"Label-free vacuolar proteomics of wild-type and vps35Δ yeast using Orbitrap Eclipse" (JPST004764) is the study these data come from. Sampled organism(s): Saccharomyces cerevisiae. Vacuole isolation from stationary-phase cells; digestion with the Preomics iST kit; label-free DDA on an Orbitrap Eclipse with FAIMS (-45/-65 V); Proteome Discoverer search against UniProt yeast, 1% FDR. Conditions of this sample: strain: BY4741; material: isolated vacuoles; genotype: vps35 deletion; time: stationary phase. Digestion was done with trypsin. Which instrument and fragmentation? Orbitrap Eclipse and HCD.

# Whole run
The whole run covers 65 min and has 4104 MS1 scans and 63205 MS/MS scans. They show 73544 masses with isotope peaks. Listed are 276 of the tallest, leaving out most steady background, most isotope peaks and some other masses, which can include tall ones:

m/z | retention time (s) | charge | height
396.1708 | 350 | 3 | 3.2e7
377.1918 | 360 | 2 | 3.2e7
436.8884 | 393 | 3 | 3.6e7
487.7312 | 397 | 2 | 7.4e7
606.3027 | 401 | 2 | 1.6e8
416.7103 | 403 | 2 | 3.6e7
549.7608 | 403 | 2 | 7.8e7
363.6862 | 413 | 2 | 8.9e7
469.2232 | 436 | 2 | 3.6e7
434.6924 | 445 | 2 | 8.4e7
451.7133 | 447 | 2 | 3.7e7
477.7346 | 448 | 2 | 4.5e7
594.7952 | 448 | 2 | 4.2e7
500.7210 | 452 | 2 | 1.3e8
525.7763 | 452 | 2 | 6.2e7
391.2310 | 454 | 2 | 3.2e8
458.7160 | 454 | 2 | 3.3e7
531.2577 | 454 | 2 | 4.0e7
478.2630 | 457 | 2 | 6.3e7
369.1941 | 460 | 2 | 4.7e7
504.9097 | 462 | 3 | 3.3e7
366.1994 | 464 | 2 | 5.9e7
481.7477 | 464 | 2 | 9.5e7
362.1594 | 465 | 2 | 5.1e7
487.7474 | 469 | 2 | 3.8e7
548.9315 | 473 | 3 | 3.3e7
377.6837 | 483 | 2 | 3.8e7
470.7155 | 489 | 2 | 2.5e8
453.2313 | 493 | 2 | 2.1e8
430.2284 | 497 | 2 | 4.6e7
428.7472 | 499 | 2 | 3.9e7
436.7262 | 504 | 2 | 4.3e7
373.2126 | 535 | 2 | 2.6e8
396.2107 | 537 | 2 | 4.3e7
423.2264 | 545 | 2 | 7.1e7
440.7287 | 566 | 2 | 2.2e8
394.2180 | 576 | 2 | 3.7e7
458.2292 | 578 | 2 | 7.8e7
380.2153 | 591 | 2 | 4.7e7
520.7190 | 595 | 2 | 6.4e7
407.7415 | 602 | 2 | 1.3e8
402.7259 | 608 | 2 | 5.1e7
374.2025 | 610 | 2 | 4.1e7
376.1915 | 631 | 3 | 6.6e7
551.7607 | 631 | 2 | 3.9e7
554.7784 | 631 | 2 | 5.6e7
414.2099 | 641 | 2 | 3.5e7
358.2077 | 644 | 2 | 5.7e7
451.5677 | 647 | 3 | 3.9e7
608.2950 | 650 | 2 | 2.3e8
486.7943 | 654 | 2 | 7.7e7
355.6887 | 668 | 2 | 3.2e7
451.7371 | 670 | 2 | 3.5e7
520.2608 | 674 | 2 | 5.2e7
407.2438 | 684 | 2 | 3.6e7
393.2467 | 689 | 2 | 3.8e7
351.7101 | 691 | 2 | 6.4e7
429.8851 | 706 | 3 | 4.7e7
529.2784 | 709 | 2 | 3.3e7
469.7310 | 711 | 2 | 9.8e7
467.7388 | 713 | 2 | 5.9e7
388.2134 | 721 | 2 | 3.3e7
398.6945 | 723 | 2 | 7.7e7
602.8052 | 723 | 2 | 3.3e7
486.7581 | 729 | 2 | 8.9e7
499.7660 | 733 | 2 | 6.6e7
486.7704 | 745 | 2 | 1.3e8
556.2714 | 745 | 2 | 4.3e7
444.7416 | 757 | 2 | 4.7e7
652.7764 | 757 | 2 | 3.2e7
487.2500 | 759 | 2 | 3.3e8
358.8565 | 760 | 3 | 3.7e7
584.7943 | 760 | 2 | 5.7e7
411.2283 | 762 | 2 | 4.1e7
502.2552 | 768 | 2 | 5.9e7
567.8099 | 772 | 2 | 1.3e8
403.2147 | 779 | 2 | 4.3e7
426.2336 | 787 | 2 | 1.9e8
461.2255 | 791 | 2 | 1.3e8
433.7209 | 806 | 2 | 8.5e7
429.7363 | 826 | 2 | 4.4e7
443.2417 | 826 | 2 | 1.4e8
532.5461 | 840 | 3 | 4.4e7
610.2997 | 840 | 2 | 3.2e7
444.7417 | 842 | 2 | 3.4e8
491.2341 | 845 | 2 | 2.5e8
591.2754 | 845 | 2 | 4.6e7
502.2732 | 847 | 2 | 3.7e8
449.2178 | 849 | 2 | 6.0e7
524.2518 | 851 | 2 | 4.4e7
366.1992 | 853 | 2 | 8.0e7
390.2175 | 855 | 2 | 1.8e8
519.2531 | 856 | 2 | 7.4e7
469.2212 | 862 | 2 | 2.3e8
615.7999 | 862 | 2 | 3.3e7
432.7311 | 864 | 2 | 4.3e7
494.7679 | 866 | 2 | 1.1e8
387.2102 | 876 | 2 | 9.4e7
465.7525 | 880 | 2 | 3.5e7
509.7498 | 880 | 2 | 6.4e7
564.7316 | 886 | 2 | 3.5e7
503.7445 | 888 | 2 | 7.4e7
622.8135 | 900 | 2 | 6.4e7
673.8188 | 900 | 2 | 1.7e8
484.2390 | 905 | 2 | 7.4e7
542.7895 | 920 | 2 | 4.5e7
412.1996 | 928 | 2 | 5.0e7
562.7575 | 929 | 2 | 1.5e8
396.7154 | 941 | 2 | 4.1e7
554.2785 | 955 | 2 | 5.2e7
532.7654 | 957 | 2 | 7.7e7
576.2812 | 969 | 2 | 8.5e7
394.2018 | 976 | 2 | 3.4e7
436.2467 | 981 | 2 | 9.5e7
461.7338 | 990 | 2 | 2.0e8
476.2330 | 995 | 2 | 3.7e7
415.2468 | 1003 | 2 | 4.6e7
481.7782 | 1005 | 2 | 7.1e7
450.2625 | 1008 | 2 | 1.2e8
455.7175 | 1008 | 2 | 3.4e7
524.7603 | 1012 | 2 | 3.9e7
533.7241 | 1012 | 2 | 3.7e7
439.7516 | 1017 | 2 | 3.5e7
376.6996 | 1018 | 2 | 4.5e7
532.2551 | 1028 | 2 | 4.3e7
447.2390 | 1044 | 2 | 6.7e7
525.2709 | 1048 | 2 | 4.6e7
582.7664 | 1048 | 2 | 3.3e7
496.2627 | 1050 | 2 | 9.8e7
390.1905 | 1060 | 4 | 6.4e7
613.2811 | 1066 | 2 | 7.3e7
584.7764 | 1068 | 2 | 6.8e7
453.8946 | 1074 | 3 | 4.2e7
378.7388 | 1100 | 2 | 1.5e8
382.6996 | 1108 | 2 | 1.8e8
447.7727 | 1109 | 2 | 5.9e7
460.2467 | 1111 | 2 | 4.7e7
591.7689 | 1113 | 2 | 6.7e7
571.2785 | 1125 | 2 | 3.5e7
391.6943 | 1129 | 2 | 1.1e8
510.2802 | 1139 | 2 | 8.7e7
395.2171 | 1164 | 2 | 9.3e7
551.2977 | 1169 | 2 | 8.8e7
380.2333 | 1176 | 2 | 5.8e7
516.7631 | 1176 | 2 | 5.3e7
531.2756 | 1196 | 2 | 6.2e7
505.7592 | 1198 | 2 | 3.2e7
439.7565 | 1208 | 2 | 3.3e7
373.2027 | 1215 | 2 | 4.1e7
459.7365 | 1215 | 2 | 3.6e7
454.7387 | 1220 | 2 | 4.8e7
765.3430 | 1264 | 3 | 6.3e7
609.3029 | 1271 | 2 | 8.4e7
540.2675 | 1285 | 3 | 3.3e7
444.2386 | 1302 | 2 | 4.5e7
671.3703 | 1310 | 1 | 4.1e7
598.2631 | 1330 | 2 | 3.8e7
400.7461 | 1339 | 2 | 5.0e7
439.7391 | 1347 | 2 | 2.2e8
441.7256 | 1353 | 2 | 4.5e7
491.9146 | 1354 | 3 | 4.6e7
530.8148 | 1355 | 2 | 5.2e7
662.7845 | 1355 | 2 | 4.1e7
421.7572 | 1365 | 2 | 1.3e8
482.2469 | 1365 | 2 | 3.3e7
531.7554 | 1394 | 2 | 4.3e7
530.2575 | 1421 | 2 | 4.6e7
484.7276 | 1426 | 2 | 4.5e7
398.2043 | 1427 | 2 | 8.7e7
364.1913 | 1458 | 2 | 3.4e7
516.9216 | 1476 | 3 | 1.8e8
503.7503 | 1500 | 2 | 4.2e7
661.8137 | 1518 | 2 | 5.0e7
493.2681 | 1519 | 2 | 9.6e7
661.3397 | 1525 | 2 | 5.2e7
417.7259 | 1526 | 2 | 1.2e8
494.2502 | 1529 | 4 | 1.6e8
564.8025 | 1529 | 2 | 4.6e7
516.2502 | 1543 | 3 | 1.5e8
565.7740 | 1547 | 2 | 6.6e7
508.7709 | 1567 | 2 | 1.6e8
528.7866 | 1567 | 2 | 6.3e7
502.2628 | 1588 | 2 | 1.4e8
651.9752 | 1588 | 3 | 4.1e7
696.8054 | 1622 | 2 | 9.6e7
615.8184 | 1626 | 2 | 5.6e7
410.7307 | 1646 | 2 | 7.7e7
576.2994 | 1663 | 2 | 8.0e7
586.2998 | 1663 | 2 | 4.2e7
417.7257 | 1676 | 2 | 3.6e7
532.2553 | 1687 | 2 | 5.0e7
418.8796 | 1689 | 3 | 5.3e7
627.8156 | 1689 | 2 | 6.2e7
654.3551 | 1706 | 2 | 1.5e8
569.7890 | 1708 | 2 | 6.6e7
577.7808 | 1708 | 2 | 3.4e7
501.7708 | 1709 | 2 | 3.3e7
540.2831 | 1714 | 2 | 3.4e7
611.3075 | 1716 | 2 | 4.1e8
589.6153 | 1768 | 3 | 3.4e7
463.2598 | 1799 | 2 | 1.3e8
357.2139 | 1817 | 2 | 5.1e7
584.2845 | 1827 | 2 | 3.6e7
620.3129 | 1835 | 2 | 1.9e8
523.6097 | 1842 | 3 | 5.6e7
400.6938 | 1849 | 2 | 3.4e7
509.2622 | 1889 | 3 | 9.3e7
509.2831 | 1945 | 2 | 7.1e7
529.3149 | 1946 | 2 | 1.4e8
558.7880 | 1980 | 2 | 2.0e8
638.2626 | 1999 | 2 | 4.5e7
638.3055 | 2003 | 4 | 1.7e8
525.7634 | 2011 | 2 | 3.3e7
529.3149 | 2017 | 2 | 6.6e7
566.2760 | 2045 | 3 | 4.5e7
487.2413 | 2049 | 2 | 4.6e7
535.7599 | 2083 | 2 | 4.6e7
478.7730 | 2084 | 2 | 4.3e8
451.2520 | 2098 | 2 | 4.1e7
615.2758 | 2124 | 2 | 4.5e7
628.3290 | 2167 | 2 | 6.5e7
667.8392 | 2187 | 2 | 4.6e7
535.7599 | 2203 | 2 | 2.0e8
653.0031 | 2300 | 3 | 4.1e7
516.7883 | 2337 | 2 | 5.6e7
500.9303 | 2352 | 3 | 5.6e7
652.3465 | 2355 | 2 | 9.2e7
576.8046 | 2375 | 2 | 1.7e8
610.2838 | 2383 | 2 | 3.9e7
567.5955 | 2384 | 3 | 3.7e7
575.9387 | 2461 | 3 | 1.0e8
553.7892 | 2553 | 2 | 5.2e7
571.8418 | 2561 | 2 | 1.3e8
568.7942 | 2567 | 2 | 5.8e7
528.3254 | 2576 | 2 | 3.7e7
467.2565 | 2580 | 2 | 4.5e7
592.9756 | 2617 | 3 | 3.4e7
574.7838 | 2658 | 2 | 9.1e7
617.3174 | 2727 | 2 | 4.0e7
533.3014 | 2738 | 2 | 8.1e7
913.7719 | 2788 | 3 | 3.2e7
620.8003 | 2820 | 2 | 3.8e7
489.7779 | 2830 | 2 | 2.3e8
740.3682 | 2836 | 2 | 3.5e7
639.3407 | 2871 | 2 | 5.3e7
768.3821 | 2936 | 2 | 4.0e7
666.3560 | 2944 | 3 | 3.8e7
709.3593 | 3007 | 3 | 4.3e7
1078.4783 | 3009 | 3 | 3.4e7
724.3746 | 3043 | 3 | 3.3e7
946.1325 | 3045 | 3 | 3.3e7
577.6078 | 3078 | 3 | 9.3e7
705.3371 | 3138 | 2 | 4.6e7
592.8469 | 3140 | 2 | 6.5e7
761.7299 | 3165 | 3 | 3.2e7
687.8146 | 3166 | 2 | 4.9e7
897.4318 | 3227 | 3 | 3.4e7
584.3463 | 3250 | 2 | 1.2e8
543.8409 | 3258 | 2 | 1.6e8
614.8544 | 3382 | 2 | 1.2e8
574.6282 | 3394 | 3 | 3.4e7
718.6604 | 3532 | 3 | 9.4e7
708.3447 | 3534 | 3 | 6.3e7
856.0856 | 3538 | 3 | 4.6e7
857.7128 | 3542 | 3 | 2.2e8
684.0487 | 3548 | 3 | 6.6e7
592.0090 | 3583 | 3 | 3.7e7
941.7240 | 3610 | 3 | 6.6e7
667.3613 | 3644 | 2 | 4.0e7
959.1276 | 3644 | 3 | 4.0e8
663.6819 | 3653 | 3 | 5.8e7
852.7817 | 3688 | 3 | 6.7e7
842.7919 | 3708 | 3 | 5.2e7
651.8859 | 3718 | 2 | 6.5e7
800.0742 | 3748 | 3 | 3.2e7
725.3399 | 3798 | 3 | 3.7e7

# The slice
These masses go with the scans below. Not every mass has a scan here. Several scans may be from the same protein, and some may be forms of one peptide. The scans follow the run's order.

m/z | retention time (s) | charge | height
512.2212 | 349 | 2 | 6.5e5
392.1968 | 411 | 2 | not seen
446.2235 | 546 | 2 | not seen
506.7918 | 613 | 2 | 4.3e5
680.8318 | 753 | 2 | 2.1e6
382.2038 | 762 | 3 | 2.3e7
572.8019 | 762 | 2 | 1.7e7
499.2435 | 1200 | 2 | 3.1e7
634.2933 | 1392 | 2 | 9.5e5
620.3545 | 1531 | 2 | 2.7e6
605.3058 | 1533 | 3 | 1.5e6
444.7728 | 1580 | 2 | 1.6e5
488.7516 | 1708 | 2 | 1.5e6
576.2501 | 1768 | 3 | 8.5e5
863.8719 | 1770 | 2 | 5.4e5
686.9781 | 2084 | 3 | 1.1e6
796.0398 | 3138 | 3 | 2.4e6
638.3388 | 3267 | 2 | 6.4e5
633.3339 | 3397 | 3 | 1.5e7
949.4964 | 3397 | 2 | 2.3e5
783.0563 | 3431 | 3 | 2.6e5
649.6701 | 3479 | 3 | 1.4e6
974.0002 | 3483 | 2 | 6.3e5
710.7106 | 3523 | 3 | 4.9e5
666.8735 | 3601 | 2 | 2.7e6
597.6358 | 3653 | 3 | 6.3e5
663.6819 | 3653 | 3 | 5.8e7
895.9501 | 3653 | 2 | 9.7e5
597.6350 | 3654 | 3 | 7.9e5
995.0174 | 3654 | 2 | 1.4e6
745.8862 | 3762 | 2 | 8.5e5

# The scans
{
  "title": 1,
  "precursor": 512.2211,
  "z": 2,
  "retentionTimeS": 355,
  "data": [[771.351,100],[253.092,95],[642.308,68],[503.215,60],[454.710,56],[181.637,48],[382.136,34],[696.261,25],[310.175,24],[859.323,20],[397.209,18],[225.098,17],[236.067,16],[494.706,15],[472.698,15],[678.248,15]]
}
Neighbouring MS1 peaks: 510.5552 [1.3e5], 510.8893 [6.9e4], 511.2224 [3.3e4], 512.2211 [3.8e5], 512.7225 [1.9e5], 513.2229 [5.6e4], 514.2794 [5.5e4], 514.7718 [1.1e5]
Assigned peaks: y2 +YK at 310.175 | y3 +S at 397.209 | y6 +ASS at 642.308 | y7 +E at 771.351 | y8^2 +H at 454.710 | b2 +DH at 253.092 | b3 +E at 382.136 | b7-H2O at 696.261 | b8-H2O at 859.323 | a2 at 225.098 | precursor-H2O^2 at 503.215
Peptide candidates:
1) DHEASSSYK: 99%
From: Saccharopepsin (PEP4, P07267)

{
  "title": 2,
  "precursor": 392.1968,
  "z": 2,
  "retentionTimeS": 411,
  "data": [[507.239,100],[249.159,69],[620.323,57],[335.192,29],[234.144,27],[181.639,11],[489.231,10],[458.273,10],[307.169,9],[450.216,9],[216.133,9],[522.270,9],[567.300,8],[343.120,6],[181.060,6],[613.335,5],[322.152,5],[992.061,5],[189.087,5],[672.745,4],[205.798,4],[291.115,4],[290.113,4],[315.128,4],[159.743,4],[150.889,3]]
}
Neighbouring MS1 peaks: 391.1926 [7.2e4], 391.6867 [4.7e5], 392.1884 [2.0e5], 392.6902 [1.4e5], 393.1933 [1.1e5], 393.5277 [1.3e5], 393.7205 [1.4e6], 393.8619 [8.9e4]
Assigned peaks: y2 +SK at 234.144 | y3 +T at 335.192 | y4 +D at 450.216 | y5 +G at 507.239 | y6 +L at 620.323 | y2-H2O at 216.133 | y5-H2O at 489.231 | a2 at 249.159 | internal TS at 189.087
Peptide candidates:
1) YLGDTSK: 99%
From: Saccharopepsin (PEP4, P07267)

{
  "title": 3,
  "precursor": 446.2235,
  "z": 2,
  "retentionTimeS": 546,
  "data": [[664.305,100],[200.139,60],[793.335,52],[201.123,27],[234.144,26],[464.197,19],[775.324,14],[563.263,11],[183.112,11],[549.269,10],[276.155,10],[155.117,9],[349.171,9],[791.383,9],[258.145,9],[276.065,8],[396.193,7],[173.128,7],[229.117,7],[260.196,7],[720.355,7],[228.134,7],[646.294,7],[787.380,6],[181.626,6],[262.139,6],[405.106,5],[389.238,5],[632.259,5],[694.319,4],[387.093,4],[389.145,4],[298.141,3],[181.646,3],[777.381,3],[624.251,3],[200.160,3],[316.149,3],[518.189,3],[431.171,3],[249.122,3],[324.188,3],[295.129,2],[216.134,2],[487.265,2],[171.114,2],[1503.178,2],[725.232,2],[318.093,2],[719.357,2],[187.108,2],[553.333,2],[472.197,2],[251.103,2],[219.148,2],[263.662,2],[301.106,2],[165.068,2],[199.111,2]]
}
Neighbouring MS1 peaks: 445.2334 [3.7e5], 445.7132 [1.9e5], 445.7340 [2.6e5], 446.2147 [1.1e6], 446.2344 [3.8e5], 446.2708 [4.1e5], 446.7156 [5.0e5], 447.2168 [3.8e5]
Assigned peaks: y2 +SK at 234.144 | y3 +D at 349.171 | y4 +D at 464.197 | y5 +V at 563.263 | b2 +NI at 228.134 | y2-H2O at 216.134 | a2 at 200.139 | internal TV-CO at 173.128 | internal TV-H2O at 183.112 | internal TV at 201.123 | internal TVD-H2O at 298.141 | internal TVD at 316.149 | internal DDS at 318.093
Peptide candidates:
1) NITVDDSK: 99%
From: Nucleoporin NUP133 (NUP133, P36161)

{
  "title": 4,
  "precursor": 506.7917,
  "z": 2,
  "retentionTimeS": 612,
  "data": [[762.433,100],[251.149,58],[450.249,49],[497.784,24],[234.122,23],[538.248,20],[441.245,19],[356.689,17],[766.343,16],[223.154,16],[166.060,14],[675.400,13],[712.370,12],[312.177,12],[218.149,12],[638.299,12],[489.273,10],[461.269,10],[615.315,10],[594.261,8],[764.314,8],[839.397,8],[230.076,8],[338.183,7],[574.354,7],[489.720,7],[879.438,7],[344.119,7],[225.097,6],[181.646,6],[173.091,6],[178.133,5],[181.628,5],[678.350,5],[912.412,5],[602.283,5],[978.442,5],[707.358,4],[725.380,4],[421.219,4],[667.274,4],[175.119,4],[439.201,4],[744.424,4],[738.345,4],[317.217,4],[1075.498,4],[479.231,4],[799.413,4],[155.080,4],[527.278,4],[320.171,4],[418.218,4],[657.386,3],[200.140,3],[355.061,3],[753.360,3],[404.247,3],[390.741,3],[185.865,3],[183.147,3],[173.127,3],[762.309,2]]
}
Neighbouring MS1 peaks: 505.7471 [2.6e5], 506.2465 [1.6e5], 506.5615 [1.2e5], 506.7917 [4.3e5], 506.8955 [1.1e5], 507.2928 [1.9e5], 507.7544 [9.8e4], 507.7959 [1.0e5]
Assigned peaks: y2 +AK at 218.149 | y3 +V at 317.217 | y4 +S at 404.247 | y5 +G at 461.269 | y6 +I at 574.354 | y7 +T at 675.400 | y8 +S at 762.433 | y9^2 +H at 450.249 | b2 +LH at 251.149 | b3 +S at 338.183 | y2-H2O at 200.140 | y7-H2O at 657.386 | y8-H2O at 744.424 | y9-H2O^2 at 441.245 | b3-H2O at 320.171 | b4-H2O at 421.219 | b7-H2O at 678.350 | a2 at 223.154 | precursor-H2O^2 at 497.784 | internal HS at 225.097
Peptide candidates:
1) LHSTIGSVAK: 99%
From: Nucleoporin NUP133 (NUP133, P36161)

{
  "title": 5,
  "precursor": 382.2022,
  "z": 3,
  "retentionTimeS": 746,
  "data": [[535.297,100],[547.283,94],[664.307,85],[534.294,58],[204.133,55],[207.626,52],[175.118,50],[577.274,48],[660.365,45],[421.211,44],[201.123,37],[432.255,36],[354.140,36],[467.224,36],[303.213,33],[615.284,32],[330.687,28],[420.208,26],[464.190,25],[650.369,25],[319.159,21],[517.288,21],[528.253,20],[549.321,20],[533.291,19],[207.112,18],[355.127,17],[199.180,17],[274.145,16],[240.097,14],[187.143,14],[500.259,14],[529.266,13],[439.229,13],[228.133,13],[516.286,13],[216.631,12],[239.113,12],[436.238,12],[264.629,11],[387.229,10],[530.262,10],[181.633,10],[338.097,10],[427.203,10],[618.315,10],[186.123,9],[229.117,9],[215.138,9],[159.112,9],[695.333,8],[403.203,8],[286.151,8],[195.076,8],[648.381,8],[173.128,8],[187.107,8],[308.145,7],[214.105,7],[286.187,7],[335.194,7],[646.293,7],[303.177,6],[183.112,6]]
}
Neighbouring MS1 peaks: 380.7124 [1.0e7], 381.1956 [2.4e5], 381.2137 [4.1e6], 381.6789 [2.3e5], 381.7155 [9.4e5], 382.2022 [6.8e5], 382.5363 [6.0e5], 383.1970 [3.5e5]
Assigned peaks: y1 +R at 175.118 | y2 +K at 303.213 | y3 +E at 432.255 | y3^2 at 216.631 | y4 +D at 547.283 | y4^2 at 274.145 | y5 +L at 660.365 | y5^2 at 330.687 | y6^2 +L at 387.229 | y2-NH3 at 286.187 | y3-H2O^2 at 207.626 | y4-H2O at 529.266 | y8-NH3^2 at 500.259 | b2-H2O at 239.113 | b2-NH3 at 240.097 | b3-H2O at 354.140 | b3-NH3 at 355.127 | b4-H2O at 467.224 | b6-H2O at 695.333
Peptide candidates:
1) QQDLLDEKR: 99%
From: Saccharopepsin (PEP4, P07267)

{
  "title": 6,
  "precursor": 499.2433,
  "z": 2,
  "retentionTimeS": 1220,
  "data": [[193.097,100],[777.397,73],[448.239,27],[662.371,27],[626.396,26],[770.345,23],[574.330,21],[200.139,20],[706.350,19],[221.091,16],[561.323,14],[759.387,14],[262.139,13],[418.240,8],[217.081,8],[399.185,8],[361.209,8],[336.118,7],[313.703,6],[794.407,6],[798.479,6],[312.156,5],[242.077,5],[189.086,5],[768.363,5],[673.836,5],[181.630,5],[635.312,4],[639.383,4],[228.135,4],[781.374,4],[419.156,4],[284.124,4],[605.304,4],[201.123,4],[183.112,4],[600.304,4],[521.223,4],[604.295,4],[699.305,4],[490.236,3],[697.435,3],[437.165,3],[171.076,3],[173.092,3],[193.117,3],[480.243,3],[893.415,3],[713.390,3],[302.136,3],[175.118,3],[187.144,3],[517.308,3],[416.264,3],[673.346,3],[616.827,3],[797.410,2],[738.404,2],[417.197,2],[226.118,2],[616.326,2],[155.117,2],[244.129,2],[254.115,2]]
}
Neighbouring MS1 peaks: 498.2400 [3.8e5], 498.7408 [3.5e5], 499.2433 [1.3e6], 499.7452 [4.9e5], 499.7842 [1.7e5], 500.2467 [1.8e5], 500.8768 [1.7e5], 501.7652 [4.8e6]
Assigned peaks: y2 +DK at 262.139 | y3 +V at 361.209 | y4 +S at 448.239 | y5 +I at 561.323 | y6 +T at 662.371 | y7 +D at 777.397 | b2 +GY at 221.091 | b3 +D at 336.118 | b4 +T at 437.165 | y2-H2O at 244.129 | y7-H2O at 759.387 | b4-H2O at 419.156 | a2 at 193.097 | precursor-H2O^2 at 490.236 | internal IS-H2O at 183.112 | internal DT-CO at 189.086 | internal IS at 201.123 | internal DT at 217.081 | internal SVD-H2O at 284.124 | internal SVD at 302.136 | internal DTIS at 417.197
Peptide candidates:
1) GYDTISVDK: 99%
From: Saccharopepsin (PEP4, P07267)

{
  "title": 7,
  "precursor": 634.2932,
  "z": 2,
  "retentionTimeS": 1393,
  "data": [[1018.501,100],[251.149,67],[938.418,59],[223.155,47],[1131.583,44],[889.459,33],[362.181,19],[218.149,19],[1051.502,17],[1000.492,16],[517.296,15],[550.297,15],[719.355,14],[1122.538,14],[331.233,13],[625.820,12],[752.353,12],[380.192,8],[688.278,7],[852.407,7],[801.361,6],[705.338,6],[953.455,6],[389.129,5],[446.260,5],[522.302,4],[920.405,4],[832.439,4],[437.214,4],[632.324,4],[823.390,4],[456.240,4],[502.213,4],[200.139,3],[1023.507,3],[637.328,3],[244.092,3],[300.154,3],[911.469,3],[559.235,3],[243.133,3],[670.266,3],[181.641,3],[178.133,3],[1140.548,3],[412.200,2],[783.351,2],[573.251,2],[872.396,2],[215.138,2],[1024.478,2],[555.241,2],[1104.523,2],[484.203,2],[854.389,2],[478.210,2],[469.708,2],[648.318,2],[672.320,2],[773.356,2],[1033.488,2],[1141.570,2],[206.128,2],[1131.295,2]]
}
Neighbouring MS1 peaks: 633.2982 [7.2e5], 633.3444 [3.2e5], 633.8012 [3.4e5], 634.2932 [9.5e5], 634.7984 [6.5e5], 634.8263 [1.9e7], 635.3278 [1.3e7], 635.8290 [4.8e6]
Assigned peaks: y4 at 478.210 | y6 +GI at 648.318 | y7 +G at 705.338 | y8 +F at 852.407 | y9 +T at 953.455 | b3 +GGE at 244.092
Peptide candidates:
1) GGEATFGGIDESK: 75%
2) something unlisted: 25%
From: Saccharopepsin (PEP4, P07267), if the peptide is right

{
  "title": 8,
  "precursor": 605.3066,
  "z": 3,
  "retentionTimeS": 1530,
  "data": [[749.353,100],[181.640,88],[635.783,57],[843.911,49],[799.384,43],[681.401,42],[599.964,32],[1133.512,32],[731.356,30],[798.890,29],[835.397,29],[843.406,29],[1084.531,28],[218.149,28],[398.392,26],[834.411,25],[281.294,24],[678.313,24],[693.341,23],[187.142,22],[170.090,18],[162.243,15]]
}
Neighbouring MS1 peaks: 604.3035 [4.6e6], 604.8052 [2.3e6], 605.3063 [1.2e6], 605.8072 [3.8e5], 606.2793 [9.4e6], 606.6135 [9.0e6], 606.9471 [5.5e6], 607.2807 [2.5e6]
Assigned peaks: y2 +AK at 218.149 | y6 at 681.401 | y15^2 at 843.406 | b7 at 731.356 | b10 +C[Carbamidomethyl]EL at 1133.512 | b11^2 +H at 635.783 | b13^2 +LN at 749.353 | b14^2 +V at 798.890 | b15^2 +A at 834.411 | y15^2 iso1 at 843.911
Peptide candidates:
1) KGESLSEC[Carbamidomethyl]ELHLNVAK: 90%
From: Nucleoporin NUP133 (NUP133, P36161)

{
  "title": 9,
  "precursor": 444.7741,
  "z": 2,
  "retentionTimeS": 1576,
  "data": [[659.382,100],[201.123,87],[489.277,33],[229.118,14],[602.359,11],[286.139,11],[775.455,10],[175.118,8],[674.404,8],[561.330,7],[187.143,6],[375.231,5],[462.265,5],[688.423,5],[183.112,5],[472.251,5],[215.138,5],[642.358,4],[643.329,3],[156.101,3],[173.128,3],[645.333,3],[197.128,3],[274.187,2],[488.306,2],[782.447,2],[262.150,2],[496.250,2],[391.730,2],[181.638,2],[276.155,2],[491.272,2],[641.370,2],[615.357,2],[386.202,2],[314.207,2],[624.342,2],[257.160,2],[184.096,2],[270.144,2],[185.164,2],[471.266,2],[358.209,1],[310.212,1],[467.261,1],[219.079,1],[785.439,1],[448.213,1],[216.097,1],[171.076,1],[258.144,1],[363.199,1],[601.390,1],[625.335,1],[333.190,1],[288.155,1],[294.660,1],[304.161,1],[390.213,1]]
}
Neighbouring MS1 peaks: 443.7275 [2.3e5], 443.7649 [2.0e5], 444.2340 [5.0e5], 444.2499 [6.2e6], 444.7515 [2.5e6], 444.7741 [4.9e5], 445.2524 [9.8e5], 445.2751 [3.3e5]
Assigned peaks: y2 +EK at 276.155 | y4 +LV at 488.306 | y5 +L at 601.390 | y6 +S at 688.423 | y7 +S at 775.455 | b2 +LS at 201.123 | b3 +S at 288.155 | y2-H2O at 258.144 | b2-H2O at 183.112 | b3-H2O at 270.144 | a2 at 173.128 | internal SLL at 314.207
Peptide candidates:
1) LSSLLVEK: 99%
From: Nucleoporin NUP133 (NUP133, P36161)

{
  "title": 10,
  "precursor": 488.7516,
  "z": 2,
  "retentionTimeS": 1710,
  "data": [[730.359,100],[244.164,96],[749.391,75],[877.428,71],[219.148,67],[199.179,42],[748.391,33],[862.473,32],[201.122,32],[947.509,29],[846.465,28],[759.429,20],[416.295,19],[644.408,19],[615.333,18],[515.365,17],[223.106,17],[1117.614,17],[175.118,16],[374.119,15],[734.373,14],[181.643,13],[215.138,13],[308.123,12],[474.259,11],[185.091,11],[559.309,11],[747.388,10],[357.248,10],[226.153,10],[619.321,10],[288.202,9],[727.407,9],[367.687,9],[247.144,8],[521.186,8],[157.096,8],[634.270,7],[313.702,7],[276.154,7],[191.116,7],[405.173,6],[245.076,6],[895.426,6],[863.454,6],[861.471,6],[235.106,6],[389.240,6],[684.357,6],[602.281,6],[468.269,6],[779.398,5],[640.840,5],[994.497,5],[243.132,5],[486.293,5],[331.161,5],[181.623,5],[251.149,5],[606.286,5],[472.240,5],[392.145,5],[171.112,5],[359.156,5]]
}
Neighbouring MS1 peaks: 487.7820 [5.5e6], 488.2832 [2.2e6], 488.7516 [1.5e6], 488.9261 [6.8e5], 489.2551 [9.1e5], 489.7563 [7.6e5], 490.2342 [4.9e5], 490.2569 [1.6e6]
Assigned peaks: y2 +PK at 244.164 | y3 +L at 357.248 | y4 +E at 486.293 | y5 +E at 615.333 | y6 +D at 730.359 | y7 +F at 877.428 | b2 +VF at 247.144 | y2-H2O at 226.153 | a2 at 219.148 | internal DEE at 374.119 | internal FDE at 392.145 | internal FDEE at 521.186
Peptide candidates:
1) VFDEELPK: 99%
From: Nucleoporin NUP133 (NUP133, P36161)

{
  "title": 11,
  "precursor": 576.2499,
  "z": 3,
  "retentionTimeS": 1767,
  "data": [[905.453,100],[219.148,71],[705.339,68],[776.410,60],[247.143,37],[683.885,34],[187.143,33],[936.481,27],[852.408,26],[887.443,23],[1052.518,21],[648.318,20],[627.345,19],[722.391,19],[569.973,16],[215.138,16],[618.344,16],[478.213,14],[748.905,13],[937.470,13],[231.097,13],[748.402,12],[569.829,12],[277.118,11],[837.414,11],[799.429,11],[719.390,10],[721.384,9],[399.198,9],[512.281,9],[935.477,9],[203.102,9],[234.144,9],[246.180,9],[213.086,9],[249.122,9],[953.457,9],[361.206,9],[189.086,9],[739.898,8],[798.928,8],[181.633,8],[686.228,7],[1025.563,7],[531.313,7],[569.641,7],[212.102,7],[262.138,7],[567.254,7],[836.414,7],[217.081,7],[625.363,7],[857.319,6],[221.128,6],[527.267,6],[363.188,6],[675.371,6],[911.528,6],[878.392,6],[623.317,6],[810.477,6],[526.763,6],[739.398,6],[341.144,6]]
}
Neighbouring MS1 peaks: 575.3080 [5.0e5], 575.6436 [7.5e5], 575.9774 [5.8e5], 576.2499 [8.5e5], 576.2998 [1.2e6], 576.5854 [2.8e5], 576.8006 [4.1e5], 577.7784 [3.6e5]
Assigned peaks: y2 +SK at 234.144 | y3 +E at 363.188 | y4 +D at 478.213 | y6 +GI at 648.318 | y7 +G at 705.339 | y8 +F at 852.408 | y9 +T at 953.457 | b2 +DT at 217.081 | y4-NH3^2 at 231.097 | b7-NH3 at 686.228 | b9-H2O at 857.319 | a2 at 189.086
Peptide candidates:
1) DTENGGEATFGGIDESK: 99%
From: Saccharopepsin (PEP4, P07267)

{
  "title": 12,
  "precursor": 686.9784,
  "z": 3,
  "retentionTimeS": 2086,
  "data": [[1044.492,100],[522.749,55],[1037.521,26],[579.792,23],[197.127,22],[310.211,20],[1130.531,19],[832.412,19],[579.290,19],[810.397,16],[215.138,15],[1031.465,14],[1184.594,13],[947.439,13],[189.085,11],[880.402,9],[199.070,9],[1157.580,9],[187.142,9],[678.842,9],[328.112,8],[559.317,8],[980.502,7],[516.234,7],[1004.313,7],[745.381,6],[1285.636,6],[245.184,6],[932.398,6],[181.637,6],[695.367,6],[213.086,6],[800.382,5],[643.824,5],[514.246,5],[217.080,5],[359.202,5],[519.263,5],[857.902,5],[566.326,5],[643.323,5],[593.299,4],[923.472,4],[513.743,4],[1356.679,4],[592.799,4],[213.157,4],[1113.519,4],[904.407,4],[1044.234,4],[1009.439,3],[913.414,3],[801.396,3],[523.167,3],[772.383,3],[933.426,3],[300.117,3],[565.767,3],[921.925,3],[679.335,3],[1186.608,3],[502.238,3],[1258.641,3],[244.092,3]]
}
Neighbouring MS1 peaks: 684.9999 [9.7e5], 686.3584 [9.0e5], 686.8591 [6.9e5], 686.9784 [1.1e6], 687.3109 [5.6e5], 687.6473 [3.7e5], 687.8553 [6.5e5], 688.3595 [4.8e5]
Relative to scan 11, the neutral mass is about 332.19 Da heavier. Shared peaks include that scan's b2. Moved by the same mass: scan 11's y2 to 566.326 (y4 here), y3 to 695.367 (y5 here), y4 to 810.397 (y6 here), y6 to 980.502 (y8 here), y7 to 1037.521 (y9 here).
Assigned peaks: y4 at 566.326 | y5 +E at 695.367 | y6 +D at 810.397 | y7 +I at 923.472 | y8 +G at 980.502 | y9 +G at 1037.521 | y9^2 at 519.263 | y10 +F at 1184.594 | y10^2 at 592.799 | y11 +T at 1285.636 | y11^2 at 643.323 | y12 +A at 1356.679 | y12^2 at 678.842 | y15^2 +GGE at 800.382 | y17^2 +EN at 921.925 | b2 +DT at 217.080 | y17-NH3^2 at 913.414 | b2-H2O at 199.070 | b3-H2O at 328.112 | a2 at 189.085 | internal GGE at 244.092 | y10^2 iso1 at 593.299 | y11^2 iso1 at 643.824
Peptide candidates:
1) DTENGGEATFGGIDESK[Carbamidomethyl]FK: 65%
2) DTENGGEATFGGIDESKFK[Carbamidomethyl]: 5%
3) something unlisted: 30%
From: Saccharopepsin (PEP4, P07267), if the peptide is right

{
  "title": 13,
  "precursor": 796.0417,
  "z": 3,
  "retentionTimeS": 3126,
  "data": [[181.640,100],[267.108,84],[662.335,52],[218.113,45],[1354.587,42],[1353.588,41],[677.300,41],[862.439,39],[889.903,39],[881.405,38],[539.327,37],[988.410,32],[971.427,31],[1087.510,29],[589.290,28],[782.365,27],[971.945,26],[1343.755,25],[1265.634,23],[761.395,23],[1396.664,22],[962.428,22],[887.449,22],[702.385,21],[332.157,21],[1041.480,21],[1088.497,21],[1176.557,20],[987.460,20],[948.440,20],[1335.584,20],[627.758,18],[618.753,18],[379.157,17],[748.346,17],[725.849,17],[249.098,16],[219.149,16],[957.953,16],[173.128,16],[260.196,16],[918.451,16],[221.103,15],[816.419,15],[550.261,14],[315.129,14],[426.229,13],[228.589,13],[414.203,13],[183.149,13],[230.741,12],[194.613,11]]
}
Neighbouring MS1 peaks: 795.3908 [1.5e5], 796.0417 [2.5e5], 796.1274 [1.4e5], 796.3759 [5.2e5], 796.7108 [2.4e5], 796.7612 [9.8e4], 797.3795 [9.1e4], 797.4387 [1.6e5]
Assigned peaks: y2 +AQ at 218.113 | y3 +N at 332.157 | b2 +EH at 267.108 | b11^2 at 627.758 | b12 +V at 1353.588 | b12^2 at 677.300 | b14^2 +PL at 782.365 | b16^2 +TN at 889.903 | b17^2 +Y at 971.427 | y3-NH3 at 315.129 | y8-H2O at 918.451 | b2-H2O at 249.098 | b11-H2O^2 at 618.753 | b12-H2O at 1335.584 | b16-NH3^2 at 881.405 | b17-H2O^2 at 962.428 | internal PLTNYL at 702.385 | b12 iso1 at 1354.587
Peptide candidates:
1) EHPFFTEGGHDVPLTNYLNAQ: 90%
From: Saccharopepsin (PEP4, P07267)

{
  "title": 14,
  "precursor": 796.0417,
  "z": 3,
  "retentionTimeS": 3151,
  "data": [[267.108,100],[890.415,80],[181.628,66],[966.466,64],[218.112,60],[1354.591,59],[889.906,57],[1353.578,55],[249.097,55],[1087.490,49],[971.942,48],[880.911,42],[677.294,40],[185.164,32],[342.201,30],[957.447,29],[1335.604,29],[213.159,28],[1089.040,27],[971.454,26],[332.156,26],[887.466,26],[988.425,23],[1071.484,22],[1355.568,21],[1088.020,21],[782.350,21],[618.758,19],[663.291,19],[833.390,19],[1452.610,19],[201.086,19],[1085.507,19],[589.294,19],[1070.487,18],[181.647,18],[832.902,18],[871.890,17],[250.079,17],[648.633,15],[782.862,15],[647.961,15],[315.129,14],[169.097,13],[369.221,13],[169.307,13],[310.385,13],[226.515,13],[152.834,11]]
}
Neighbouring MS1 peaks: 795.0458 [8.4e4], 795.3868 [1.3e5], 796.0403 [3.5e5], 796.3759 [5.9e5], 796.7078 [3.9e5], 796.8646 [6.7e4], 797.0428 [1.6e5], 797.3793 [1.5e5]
Same precursor as scan 13 and at about the same time. Shared peaks include scan 13's b2, b12, b12^2, b14^2, b16^2, y2 and y3.
Assigned peaks: y2 +AQ at 218.112 | y3 +N at 332.156 | b2 +EH at 267.108 | b12 at 1353.578 | b12^2 at 677.294 | b14^2 +PL at 782.350 | b16^2 +TN at 889.906 | y2-NH3 at 201.086 | y3-NH3 at 315.129 | b2-H2O at 249.097 | b11-H2O^2 at 618.758 | b16-H2O^2 at 880.911 | internal PLTNY at 589.294 | b16^2 iso1 at 890.415 | b12 iso1 at 1354.591
Peptide candidates:
1) EHPFFTEGGHDVPLTNYLNAQ: 90%
From: Saccharopepsin (PEP4, P07267)

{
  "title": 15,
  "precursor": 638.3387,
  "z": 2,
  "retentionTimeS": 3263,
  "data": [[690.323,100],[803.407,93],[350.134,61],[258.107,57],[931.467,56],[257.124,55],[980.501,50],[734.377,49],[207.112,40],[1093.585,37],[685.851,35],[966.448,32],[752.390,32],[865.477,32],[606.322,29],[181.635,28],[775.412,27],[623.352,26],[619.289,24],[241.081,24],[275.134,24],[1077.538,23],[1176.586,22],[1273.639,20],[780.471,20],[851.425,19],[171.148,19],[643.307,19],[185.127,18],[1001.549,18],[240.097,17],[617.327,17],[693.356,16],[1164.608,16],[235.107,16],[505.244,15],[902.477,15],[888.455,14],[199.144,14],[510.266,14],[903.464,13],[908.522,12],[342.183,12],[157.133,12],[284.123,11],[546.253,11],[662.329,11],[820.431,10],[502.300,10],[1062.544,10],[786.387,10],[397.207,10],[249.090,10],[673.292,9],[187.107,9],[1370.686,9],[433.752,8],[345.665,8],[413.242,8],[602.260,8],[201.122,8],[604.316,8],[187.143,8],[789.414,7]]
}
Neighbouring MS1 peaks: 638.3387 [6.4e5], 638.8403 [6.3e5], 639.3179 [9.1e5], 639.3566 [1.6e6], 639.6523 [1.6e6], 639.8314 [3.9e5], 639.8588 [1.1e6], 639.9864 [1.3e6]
Assigned peaks: y2 +QQ at 275.134 | y8 at 980.501 | y9 +P at 1077.538 | y10 +V at 1176.586 | b2 +VV at 199.144 | b8 at 888.455 | b9 +I at 1001.549 | y2-H2O at 257.124 | y2-NH3 at 258.107 | a2 at 171.148
Peptide candidates:
1) VVPPFYNAIQQ: 99%
From: Saccharopepsin (PEP4, P07267)

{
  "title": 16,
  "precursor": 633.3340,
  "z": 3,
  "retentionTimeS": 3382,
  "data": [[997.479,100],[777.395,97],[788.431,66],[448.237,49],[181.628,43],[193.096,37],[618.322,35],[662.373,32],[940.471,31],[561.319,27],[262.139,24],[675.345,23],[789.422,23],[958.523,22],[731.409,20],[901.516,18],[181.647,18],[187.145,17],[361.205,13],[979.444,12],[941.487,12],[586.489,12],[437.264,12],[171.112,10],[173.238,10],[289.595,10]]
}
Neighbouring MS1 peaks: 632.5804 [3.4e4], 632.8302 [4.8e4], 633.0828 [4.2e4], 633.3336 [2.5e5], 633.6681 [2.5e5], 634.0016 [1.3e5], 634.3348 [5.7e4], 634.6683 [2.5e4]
Compared with scan 6, this peptide measures about 900.51 Da heavier. Shared peaks include that scan's y2, y3, y4, y5, y6 and y7.
Assigned peaks: y2 +DK at 262.139 | y3 +V at 361.205 | y4 +S at 448.237 | y5 +I at 561.319 | y6 +T at 662.373 | y7 +D at 777.395 | y8 +Y at 940.471 | y9 +G at 997.479 | b6 at 618.322 | b7 +L at 731.409 | b8 +G at 788.431 | b9 +L at 901.516 | b10 +G at 958.523 | internal GI at 171.112
Peptide candidates:
1) GKFDGILGLGYDTISVDK: 99%
From: Saccharopepsin (PEP4, P07267)

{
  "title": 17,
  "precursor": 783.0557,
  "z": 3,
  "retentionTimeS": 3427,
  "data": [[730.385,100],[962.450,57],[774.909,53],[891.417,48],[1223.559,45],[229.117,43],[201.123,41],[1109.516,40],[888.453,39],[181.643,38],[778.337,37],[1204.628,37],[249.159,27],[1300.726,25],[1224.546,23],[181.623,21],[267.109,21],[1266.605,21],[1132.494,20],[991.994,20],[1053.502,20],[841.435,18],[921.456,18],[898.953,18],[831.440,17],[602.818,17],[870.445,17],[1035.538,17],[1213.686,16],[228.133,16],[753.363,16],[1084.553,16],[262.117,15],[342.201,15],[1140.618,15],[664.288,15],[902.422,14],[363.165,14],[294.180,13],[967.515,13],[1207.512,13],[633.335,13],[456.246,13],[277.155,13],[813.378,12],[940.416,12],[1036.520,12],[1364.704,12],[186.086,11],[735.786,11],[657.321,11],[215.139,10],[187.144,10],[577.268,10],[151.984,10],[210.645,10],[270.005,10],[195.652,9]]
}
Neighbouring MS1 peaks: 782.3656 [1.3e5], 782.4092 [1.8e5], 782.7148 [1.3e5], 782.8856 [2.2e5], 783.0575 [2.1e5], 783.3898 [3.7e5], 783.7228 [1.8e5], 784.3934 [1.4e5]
Assigned peaks: y2 +FK at 294.180 | y5 +PQN at 633.335 | y6 +P at 730.385 | y7 +T at 831.440 | y8 +G at 888.453 | b2 +YL at 277.155 | b6 at 753.363 | b9 +YTD at 1132.494 | y8-H2O at 870.445 | a2 at 249.159 | internal AQY at 363.165
Peptide candidates:
1) YLNAQYYTDITLGTPPQNFK: 90%
From: Saccharopepsin (PEP4, P07267)

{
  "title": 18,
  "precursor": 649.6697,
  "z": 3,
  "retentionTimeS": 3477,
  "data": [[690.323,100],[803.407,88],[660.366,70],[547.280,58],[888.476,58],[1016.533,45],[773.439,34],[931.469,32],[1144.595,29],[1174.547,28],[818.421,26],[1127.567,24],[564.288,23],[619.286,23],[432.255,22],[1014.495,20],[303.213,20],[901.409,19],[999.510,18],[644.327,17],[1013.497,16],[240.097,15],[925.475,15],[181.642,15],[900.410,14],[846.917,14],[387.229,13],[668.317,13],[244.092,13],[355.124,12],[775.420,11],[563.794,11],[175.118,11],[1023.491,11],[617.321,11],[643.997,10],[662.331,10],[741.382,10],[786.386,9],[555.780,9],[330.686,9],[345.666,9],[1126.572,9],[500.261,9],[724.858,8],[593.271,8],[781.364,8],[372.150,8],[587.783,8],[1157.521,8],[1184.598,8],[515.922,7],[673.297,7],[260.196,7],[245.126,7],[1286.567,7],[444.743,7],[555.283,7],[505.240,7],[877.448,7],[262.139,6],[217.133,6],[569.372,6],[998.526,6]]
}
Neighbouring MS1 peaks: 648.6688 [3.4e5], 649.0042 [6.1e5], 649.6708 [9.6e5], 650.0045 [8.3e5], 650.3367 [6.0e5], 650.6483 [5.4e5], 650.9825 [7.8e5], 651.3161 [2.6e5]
Against scan 5, the neutral mass is about 802.40 Da heavier. The peaks in common include scan 5's y1, y2, y3, y4, y5, y5^2 and y6^2.
Assigned peaks: y1 +R at 175.118 | y2 +K at 303.213 | y3 +E at 432.255 | y4 +D at 547.280 | y5 +L at 660.366 | y5^2 at 330.686 | y6^2 +L at 387.229 | y7 +D at 888.476 | y7^2 at 444.743 | y8 +Q at 1016.533 | y9 +Q at 1144.595 | y15^2 at 925.475 | y15^3 at 617.321 | b4 at 505.240 | b5 +N at 619.286 | b6 +A at 690.323 | b7 +I at 803.407 | b8 +Q at 931.469 | b10 +QD at 1174.547 | y8-H2O at 998.526 | y8-NH3 at 999.510 | y8-NH3^2 at 500.261 | y9-H2O at 1126.572 | y9-NH3 at 1127.567 | y9-H2O^2 at 563.794 | y9-NH3^2 at 564.288 | b6-NH3 at 673.297 | b7-NH3 at 786.386 | b10-NH3 at 1157.521 | a6 at 662.331 | precursor-NH3^3 at 643.997 | internal PF-CO at 217.133 | internal QD at 244.092 | internal PF at 245.126 | internal QQD at 372.150 | internal PFYNA at 593.271 | precursor-NH3^3 iso1 at 644.327
Peptide candidates:
1) PPFYNAIQQDLLDEKR: 99%
From: Saccharopepsin (PEP4, P07267)

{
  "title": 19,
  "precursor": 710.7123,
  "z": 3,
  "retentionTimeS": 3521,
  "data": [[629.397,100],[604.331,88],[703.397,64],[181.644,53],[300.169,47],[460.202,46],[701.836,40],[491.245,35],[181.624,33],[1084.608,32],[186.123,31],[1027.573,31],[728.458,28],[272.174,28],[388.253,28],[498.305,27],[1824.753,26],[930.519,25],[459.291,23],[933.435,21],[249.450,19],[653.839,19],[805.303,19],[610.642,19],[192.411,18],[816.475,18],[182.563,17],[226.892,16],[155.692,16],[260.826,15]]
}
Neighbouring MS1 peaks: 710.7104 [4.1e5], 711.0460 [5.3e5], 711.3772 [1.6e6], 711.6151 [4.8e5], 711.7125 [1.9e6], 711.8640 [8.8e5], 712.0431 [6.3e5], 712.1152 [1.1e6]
Assigned peaks: y3 +K[Carbamidomethyl]AI at 388.253 | y4 +A at 459.291 | y6 +GL at 629.397 | y7 +V at 728.458 | y10 +NNA at 1027.573 | y11 +G at 1084.608 | b7 at 933.435 | b12^2 at 701.836
Peptide candidates:
1) KYYSIYDLGNNAVGLAK[Carbamidomethyl]AI: 40%
2) something unlisted: 60%
From: Saccharopepsin (PEP4, P07267), if the peptide is right

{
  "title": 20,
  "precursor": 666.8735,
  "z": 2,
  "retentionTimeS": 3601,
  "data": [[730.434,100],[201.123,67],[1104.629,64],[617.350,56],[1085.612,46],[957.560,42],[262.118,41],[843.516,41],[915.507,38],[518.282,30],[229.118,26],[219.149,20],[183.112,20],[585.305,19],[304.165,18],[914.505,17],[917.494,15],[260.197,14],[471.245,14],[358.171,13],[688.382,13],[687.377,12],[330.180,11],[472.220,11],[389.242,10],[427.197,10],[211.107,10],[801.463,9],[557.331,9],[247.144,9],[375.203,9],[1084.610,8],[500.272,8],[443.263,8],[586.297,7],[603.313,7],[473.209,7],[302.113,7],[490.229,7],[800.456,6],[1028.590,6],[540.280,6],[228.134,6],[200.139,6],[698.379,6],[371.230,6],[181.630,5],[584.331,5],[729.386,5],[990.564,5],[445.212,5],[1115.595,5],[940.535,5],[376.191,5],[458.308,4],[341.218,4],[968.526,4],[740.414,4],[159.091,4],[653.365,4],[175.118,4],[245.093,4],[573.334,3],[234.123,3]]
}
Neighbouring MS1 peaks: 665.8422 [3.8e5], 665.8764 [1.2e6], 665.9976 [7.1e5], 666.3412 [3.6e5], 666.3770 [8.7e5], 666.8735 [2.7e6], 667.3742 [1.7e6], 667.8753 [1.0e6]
Assigned peaks: y2 +LK at 260.197 | y3 +E at 389.242 | y4 +E at 518.282 | y5 +V at 617.350 | y6 +L at 730.434 | y7 +I at 843.516 | y8 +N at 957.560 | y9 +F at 1104.629 | b2 +EV at 229.118 | b3 +F at 376.191 | b4 +N at 490.229 | b5 +I at 603.313 | y3-H2O at 371.230 | y4-H2O at 500.272 | y8-NH3 at 940.535 | b2-H2O at 211.107 | b4-H2O at 472.220 | b5-H2O at 585.305 | a2 at 201.123 | internal NI-CO at 200.139 | internal VF-CO at 219.149 | internal NI at 228.134 | internal FN-CO at 234.123 | internal VF at 247.144 | internal FN at 262.118 | internal NIL at 341.218 | internal FNI at 375.203 | internal LVEE at 471.245
Peptide candidates:
1) EVFNILVEELK: 99%
From: Nucleoporin NUP133 (NUP133, P36161)

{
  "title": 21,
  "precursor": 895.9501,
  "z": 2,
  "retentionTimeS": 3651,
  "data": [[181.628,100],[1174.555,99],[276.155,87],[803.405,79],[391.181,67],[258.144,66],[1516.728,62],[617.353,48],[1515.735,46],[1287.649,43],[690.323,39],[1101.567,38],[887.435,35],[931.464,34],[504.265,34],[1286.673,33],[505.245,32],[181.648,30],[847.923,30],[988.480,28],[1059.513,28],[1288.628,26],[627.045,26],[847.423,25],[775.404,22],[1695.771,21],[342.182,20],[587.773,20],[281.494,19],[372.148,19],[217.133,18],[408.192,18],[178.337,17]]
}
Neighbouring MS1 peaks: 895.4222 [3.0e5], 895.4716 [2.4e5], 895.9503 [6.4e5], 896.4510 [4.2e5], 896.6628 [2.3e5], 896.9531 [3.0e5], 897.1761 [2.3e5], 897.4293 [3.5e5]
Against scan 18, the neutral mass is about 156.10 Da lighter. Recurring here: scan 18's b4, b6, b7, b8 and b10. Moved by the same mass, divided by the ion's charge: scan 18's y3 to 276.155 (y2 here), y4 to 391.181 (y3 here), y5 to 504.265 (y4 here), y9 to 988.480 (y8 here), y15^2 to 847.423 (y14^2 here).
Assigned peaks: y2 +EK at 276.155 | y3 +D at 391.181 | y4 +L at 504.265 | y5 +L at 617.353 | y8 +QQD at 988.480 | y9 +I at 1101.567 | y11 +NA at 1286.673 | y14^2 +PFY at 847.423 | b3 +PPF at 342.182 | b4 +Y at 505.245 | b6 +NA at 690.323 | b7 +I at 803.405 | b8 +Q at 931.464 | b9 +Q at 1059.513 | b10 +D at 1174.555 | b11 +L at 1287.649 | b13 +LD at 1515.735 | y2-H2O at 258.144 | precursor-NH3^2 at 887.435 | internal QQD at 372.148 | internal PFY at 408.192 | y14^2 iso1 at 847.923 | b13 iso1 at 1516.728
Peptide candidates:
1) PPFYNAIQQDLLDEK: 99%
From: Saccharopepsin (PEP4, P07267)

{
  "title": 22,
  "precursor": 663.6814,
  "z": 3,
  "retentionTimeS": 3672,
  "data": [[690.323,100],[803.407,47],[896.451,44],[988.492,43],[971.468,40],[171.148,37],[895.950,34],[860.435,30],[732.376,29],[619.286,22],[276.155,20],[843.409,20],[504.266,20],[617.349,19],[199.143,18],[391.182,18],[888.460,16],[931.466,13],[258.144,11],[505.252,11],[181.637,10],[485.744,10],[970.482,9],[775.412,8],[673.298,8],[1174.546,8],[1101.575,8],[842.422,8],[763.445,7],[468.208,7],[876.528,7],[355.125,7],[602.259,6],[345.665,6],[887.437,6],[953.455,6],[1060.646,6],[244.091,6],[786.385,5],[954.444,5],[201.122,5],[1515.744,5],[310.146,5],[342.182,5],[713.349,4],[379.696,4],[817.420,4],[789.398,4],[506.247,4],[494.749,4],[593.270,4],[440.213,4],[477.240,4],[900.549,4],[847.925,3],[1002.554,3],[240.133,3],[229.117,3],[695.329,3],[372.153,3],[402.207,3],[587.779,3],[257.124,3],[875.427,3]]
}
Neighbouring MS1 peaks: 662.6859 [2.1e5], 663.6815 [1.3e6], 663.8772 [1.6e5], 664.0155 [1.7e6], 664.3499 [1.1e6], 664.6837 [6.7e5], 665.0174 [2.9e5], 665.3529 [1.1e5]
Against scan 21, the neutral mass is about 198.14 Da heavier. The two peak together, so the shorter may have broken off the longer in the ion source. Recurring here: that scan's y2, y3, y4, y5, y8 and y9. Moved by the same mass: scan 21's b6 to 888.460 (b8 here).
Assigned peaks: y2 +EK at 276.155 | y3 +D at 391.182 | y4 +L at 504.266 | y5 +L at 617.349 | y6 +D at 732.376 | y7 +Q at 860.435 | y8 +Q at 988.492 | y8^2 at 494.749 | y9 +I at 1101.575 | y15^2 at 895.950 | b2 +VV at 199.143 | b7 at 817.420 | b8 +A at 888.460 | y2-H2O at 258.144 | y7-H2O at 842.422 | y7-NH3 at 843.409 | y8-H2O at 970.482 | y8-NH3 at 971.468 | y8-H2O^2 at 485.744 | y15-NH3^2 at 887.437 | a2 at 171.148 | internal DL-CO at 201.122 | internal DL at 229.117 | internal QD at 244.091 | internal QQ at 257.124 | internal PPF at 342.182 | internal QQD at 372.153 | internal PFYNA at 593.270 | internal PPFYN at 619.286 | internal PPFYNA at 690.323 | y15^2 iso1 at 896.451
Peptide candidates:
1) VVPPFYNAIQQDLLDEK: 99%
From: Saccharopepsin (PEP4, P07267)

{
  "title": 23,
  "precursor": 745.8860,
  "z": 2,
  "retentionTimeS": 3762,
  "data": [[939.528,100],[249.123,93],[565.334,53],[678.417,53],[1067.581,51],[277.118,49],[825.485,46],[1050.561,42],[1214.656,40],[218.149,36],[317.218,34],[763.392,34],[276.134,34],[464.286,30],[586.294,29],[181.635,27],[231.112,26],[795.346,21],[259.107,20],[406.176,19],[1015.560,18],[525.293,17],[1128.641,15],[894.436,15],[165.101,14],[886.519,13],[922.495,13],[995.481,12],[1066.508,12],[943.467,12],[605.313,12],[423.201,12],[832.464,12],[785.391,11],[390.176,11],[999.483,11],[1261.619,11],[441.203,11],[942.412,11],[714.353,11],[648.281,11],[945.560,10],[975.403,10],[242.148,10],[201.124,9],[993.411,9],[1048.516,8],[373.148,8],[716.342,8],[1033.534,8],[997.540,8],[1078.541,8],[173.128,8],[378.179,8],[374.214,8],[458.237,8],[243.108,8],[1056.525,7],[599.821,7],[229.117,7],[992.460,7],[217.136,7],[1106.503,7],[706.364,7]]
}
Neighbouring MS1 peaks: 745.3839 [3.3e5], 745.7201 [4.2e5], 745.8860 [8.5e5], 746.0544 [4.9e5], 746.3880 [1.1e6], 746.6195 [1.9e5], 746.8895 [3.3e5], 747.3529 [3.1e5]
Assigned peaks: y2 +AK at 218.149 | y3 +V at 317.218 | y4 +F at 464.286 | y5 +T at 565.334 | y6 +L at 678.417 | y7 +F at 825.485 | y8 +N at 939.528 | y9 +Q at 1067.581 | y10 +F at 1214.656 | b2 +EF at 277.118 | y2-NH3 at 201.124 | y8-NH3 at 922.495 | y9-NH3 at 1050.561 | y9-H2O^2 at 525.293 | b2-H2O at 259.107 | b3-H2O at 406.176 | b5-H2O at 648.281 | b6-H2O at 795.346 | a2 at 249.123 | internal QN at 243.108 | internal FQ at 276.134 | internal FQN at 390.176 | internal FFQ at 423.201
Peptide candidates:
1) EFFQNFLTFVAK: 99%
From: Nucleoporin NUP133 (NUP133, P36161)
Likely also present: EKEEFQDSILEDLDLLGIK/3 at m/z 745.39, with y8 at 886.519 | b8 at 993.411 | y9 at 1015.560 | b9 at 1106.503

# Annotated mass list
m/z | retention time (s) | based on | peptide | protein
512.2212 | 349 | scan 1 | DHEASSSYK | PEP4
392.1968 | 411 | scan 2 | YLGDTSK | PEP4
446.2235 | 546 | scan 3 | NITVDDSK | NUP133
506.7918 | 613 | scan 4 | LHSTIGSVAK | NUP133
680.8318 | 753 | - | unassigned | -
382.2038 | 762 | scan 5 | QQDLLDEKR | PEP4
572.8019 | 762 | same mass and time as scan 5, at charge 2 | QQDLLDEKR | PEP4
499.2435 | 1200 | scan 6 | GYDTISVDK | PEP4
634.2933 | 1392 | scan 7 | GGEATFGGIDESK (uncertain) | PEP4, if the peptide is right
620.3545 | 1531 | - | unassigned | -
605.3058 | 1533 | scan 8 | KGESLSEC[Carbamidomethyl]ELHLNVAK | NUP133
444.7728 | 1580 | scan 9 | LSSLLVEK | NUP133
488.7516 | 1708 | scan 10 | VFDEELPK | NUP133
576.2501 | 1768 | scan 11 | DTENGGEATFGGIDESK | PEP4
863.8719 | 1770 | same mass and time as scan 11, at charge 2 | DTENGGEATFGGIDESK | PEP4
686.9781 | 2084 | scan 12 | DTENGGEATFGGIDESK[Carbamidomethyl]FK (uncertain) | PEP4, if the peptide is right
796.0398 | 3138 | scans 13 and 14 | EHPFFTEGGHDVPLTNYLNAQ | PEP4
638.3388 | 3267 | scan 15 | VVPPFYNAIQQ | PEP4
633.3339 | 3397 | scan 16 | GKFDGILGLGYDTISVDK | PEP4
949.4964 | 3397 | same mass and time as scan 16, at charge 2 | GKFDGILGLGYDTISVDK | PEP4
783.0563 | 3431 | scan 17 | YLNAQYYTDITLGTPPQNFK | PEP4
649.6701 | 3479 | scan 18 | PPFYNAIQQDLLDEKR | PEP4
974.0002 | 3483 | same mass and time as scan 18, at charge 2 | PPFYNAIQQDLLDEKR | PEP4
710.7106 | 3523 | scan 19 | KYYSIYDLGNNAVGLAK[Carbamidomethyl]AI (only a guess) | PEP4, if the peptide is right
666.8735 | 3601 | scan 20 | EVFNILVEELK | NUP133
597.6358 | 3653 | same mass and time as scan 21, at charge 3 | PPFYNAIQQDLLDEK | PEP4
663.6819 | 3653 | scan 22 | VVPPFYNAIQQDLLDEK | PEP4
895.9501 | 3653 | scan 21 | PPFYNAIQQDLLDEK | PEP4
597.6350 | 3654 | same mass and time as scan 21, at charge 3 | PPFYNAIQQDLLDEK | PEP4
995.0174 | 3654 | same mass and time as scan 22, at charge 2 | VVPPFYNAIQQDLLDEK | PEP4
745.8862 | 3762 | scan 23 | EFFQNFLTFVAK | NUP133

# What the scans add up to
- Scans 1, 2, 5, 6, 11, 13, 14, 15, 16, 17, 18, 21 and 22: 12 peptides of Saccharopepsin (PEP4, P07267). These scans cover residues 70-105, 134-142, 192-227 and 231-254 of its 405 residues. Scans 7, 12 and 19 may belong here too.
- Scans 3, 4, 8, 9, 10, 20 and 23: 7 peptides of Nucleoporin NUP133 (NUP133, P36161). These scans cover residues 562-573, 905-936, 982-992, 1065-1072 and 1133-1142 of its 1157 residues.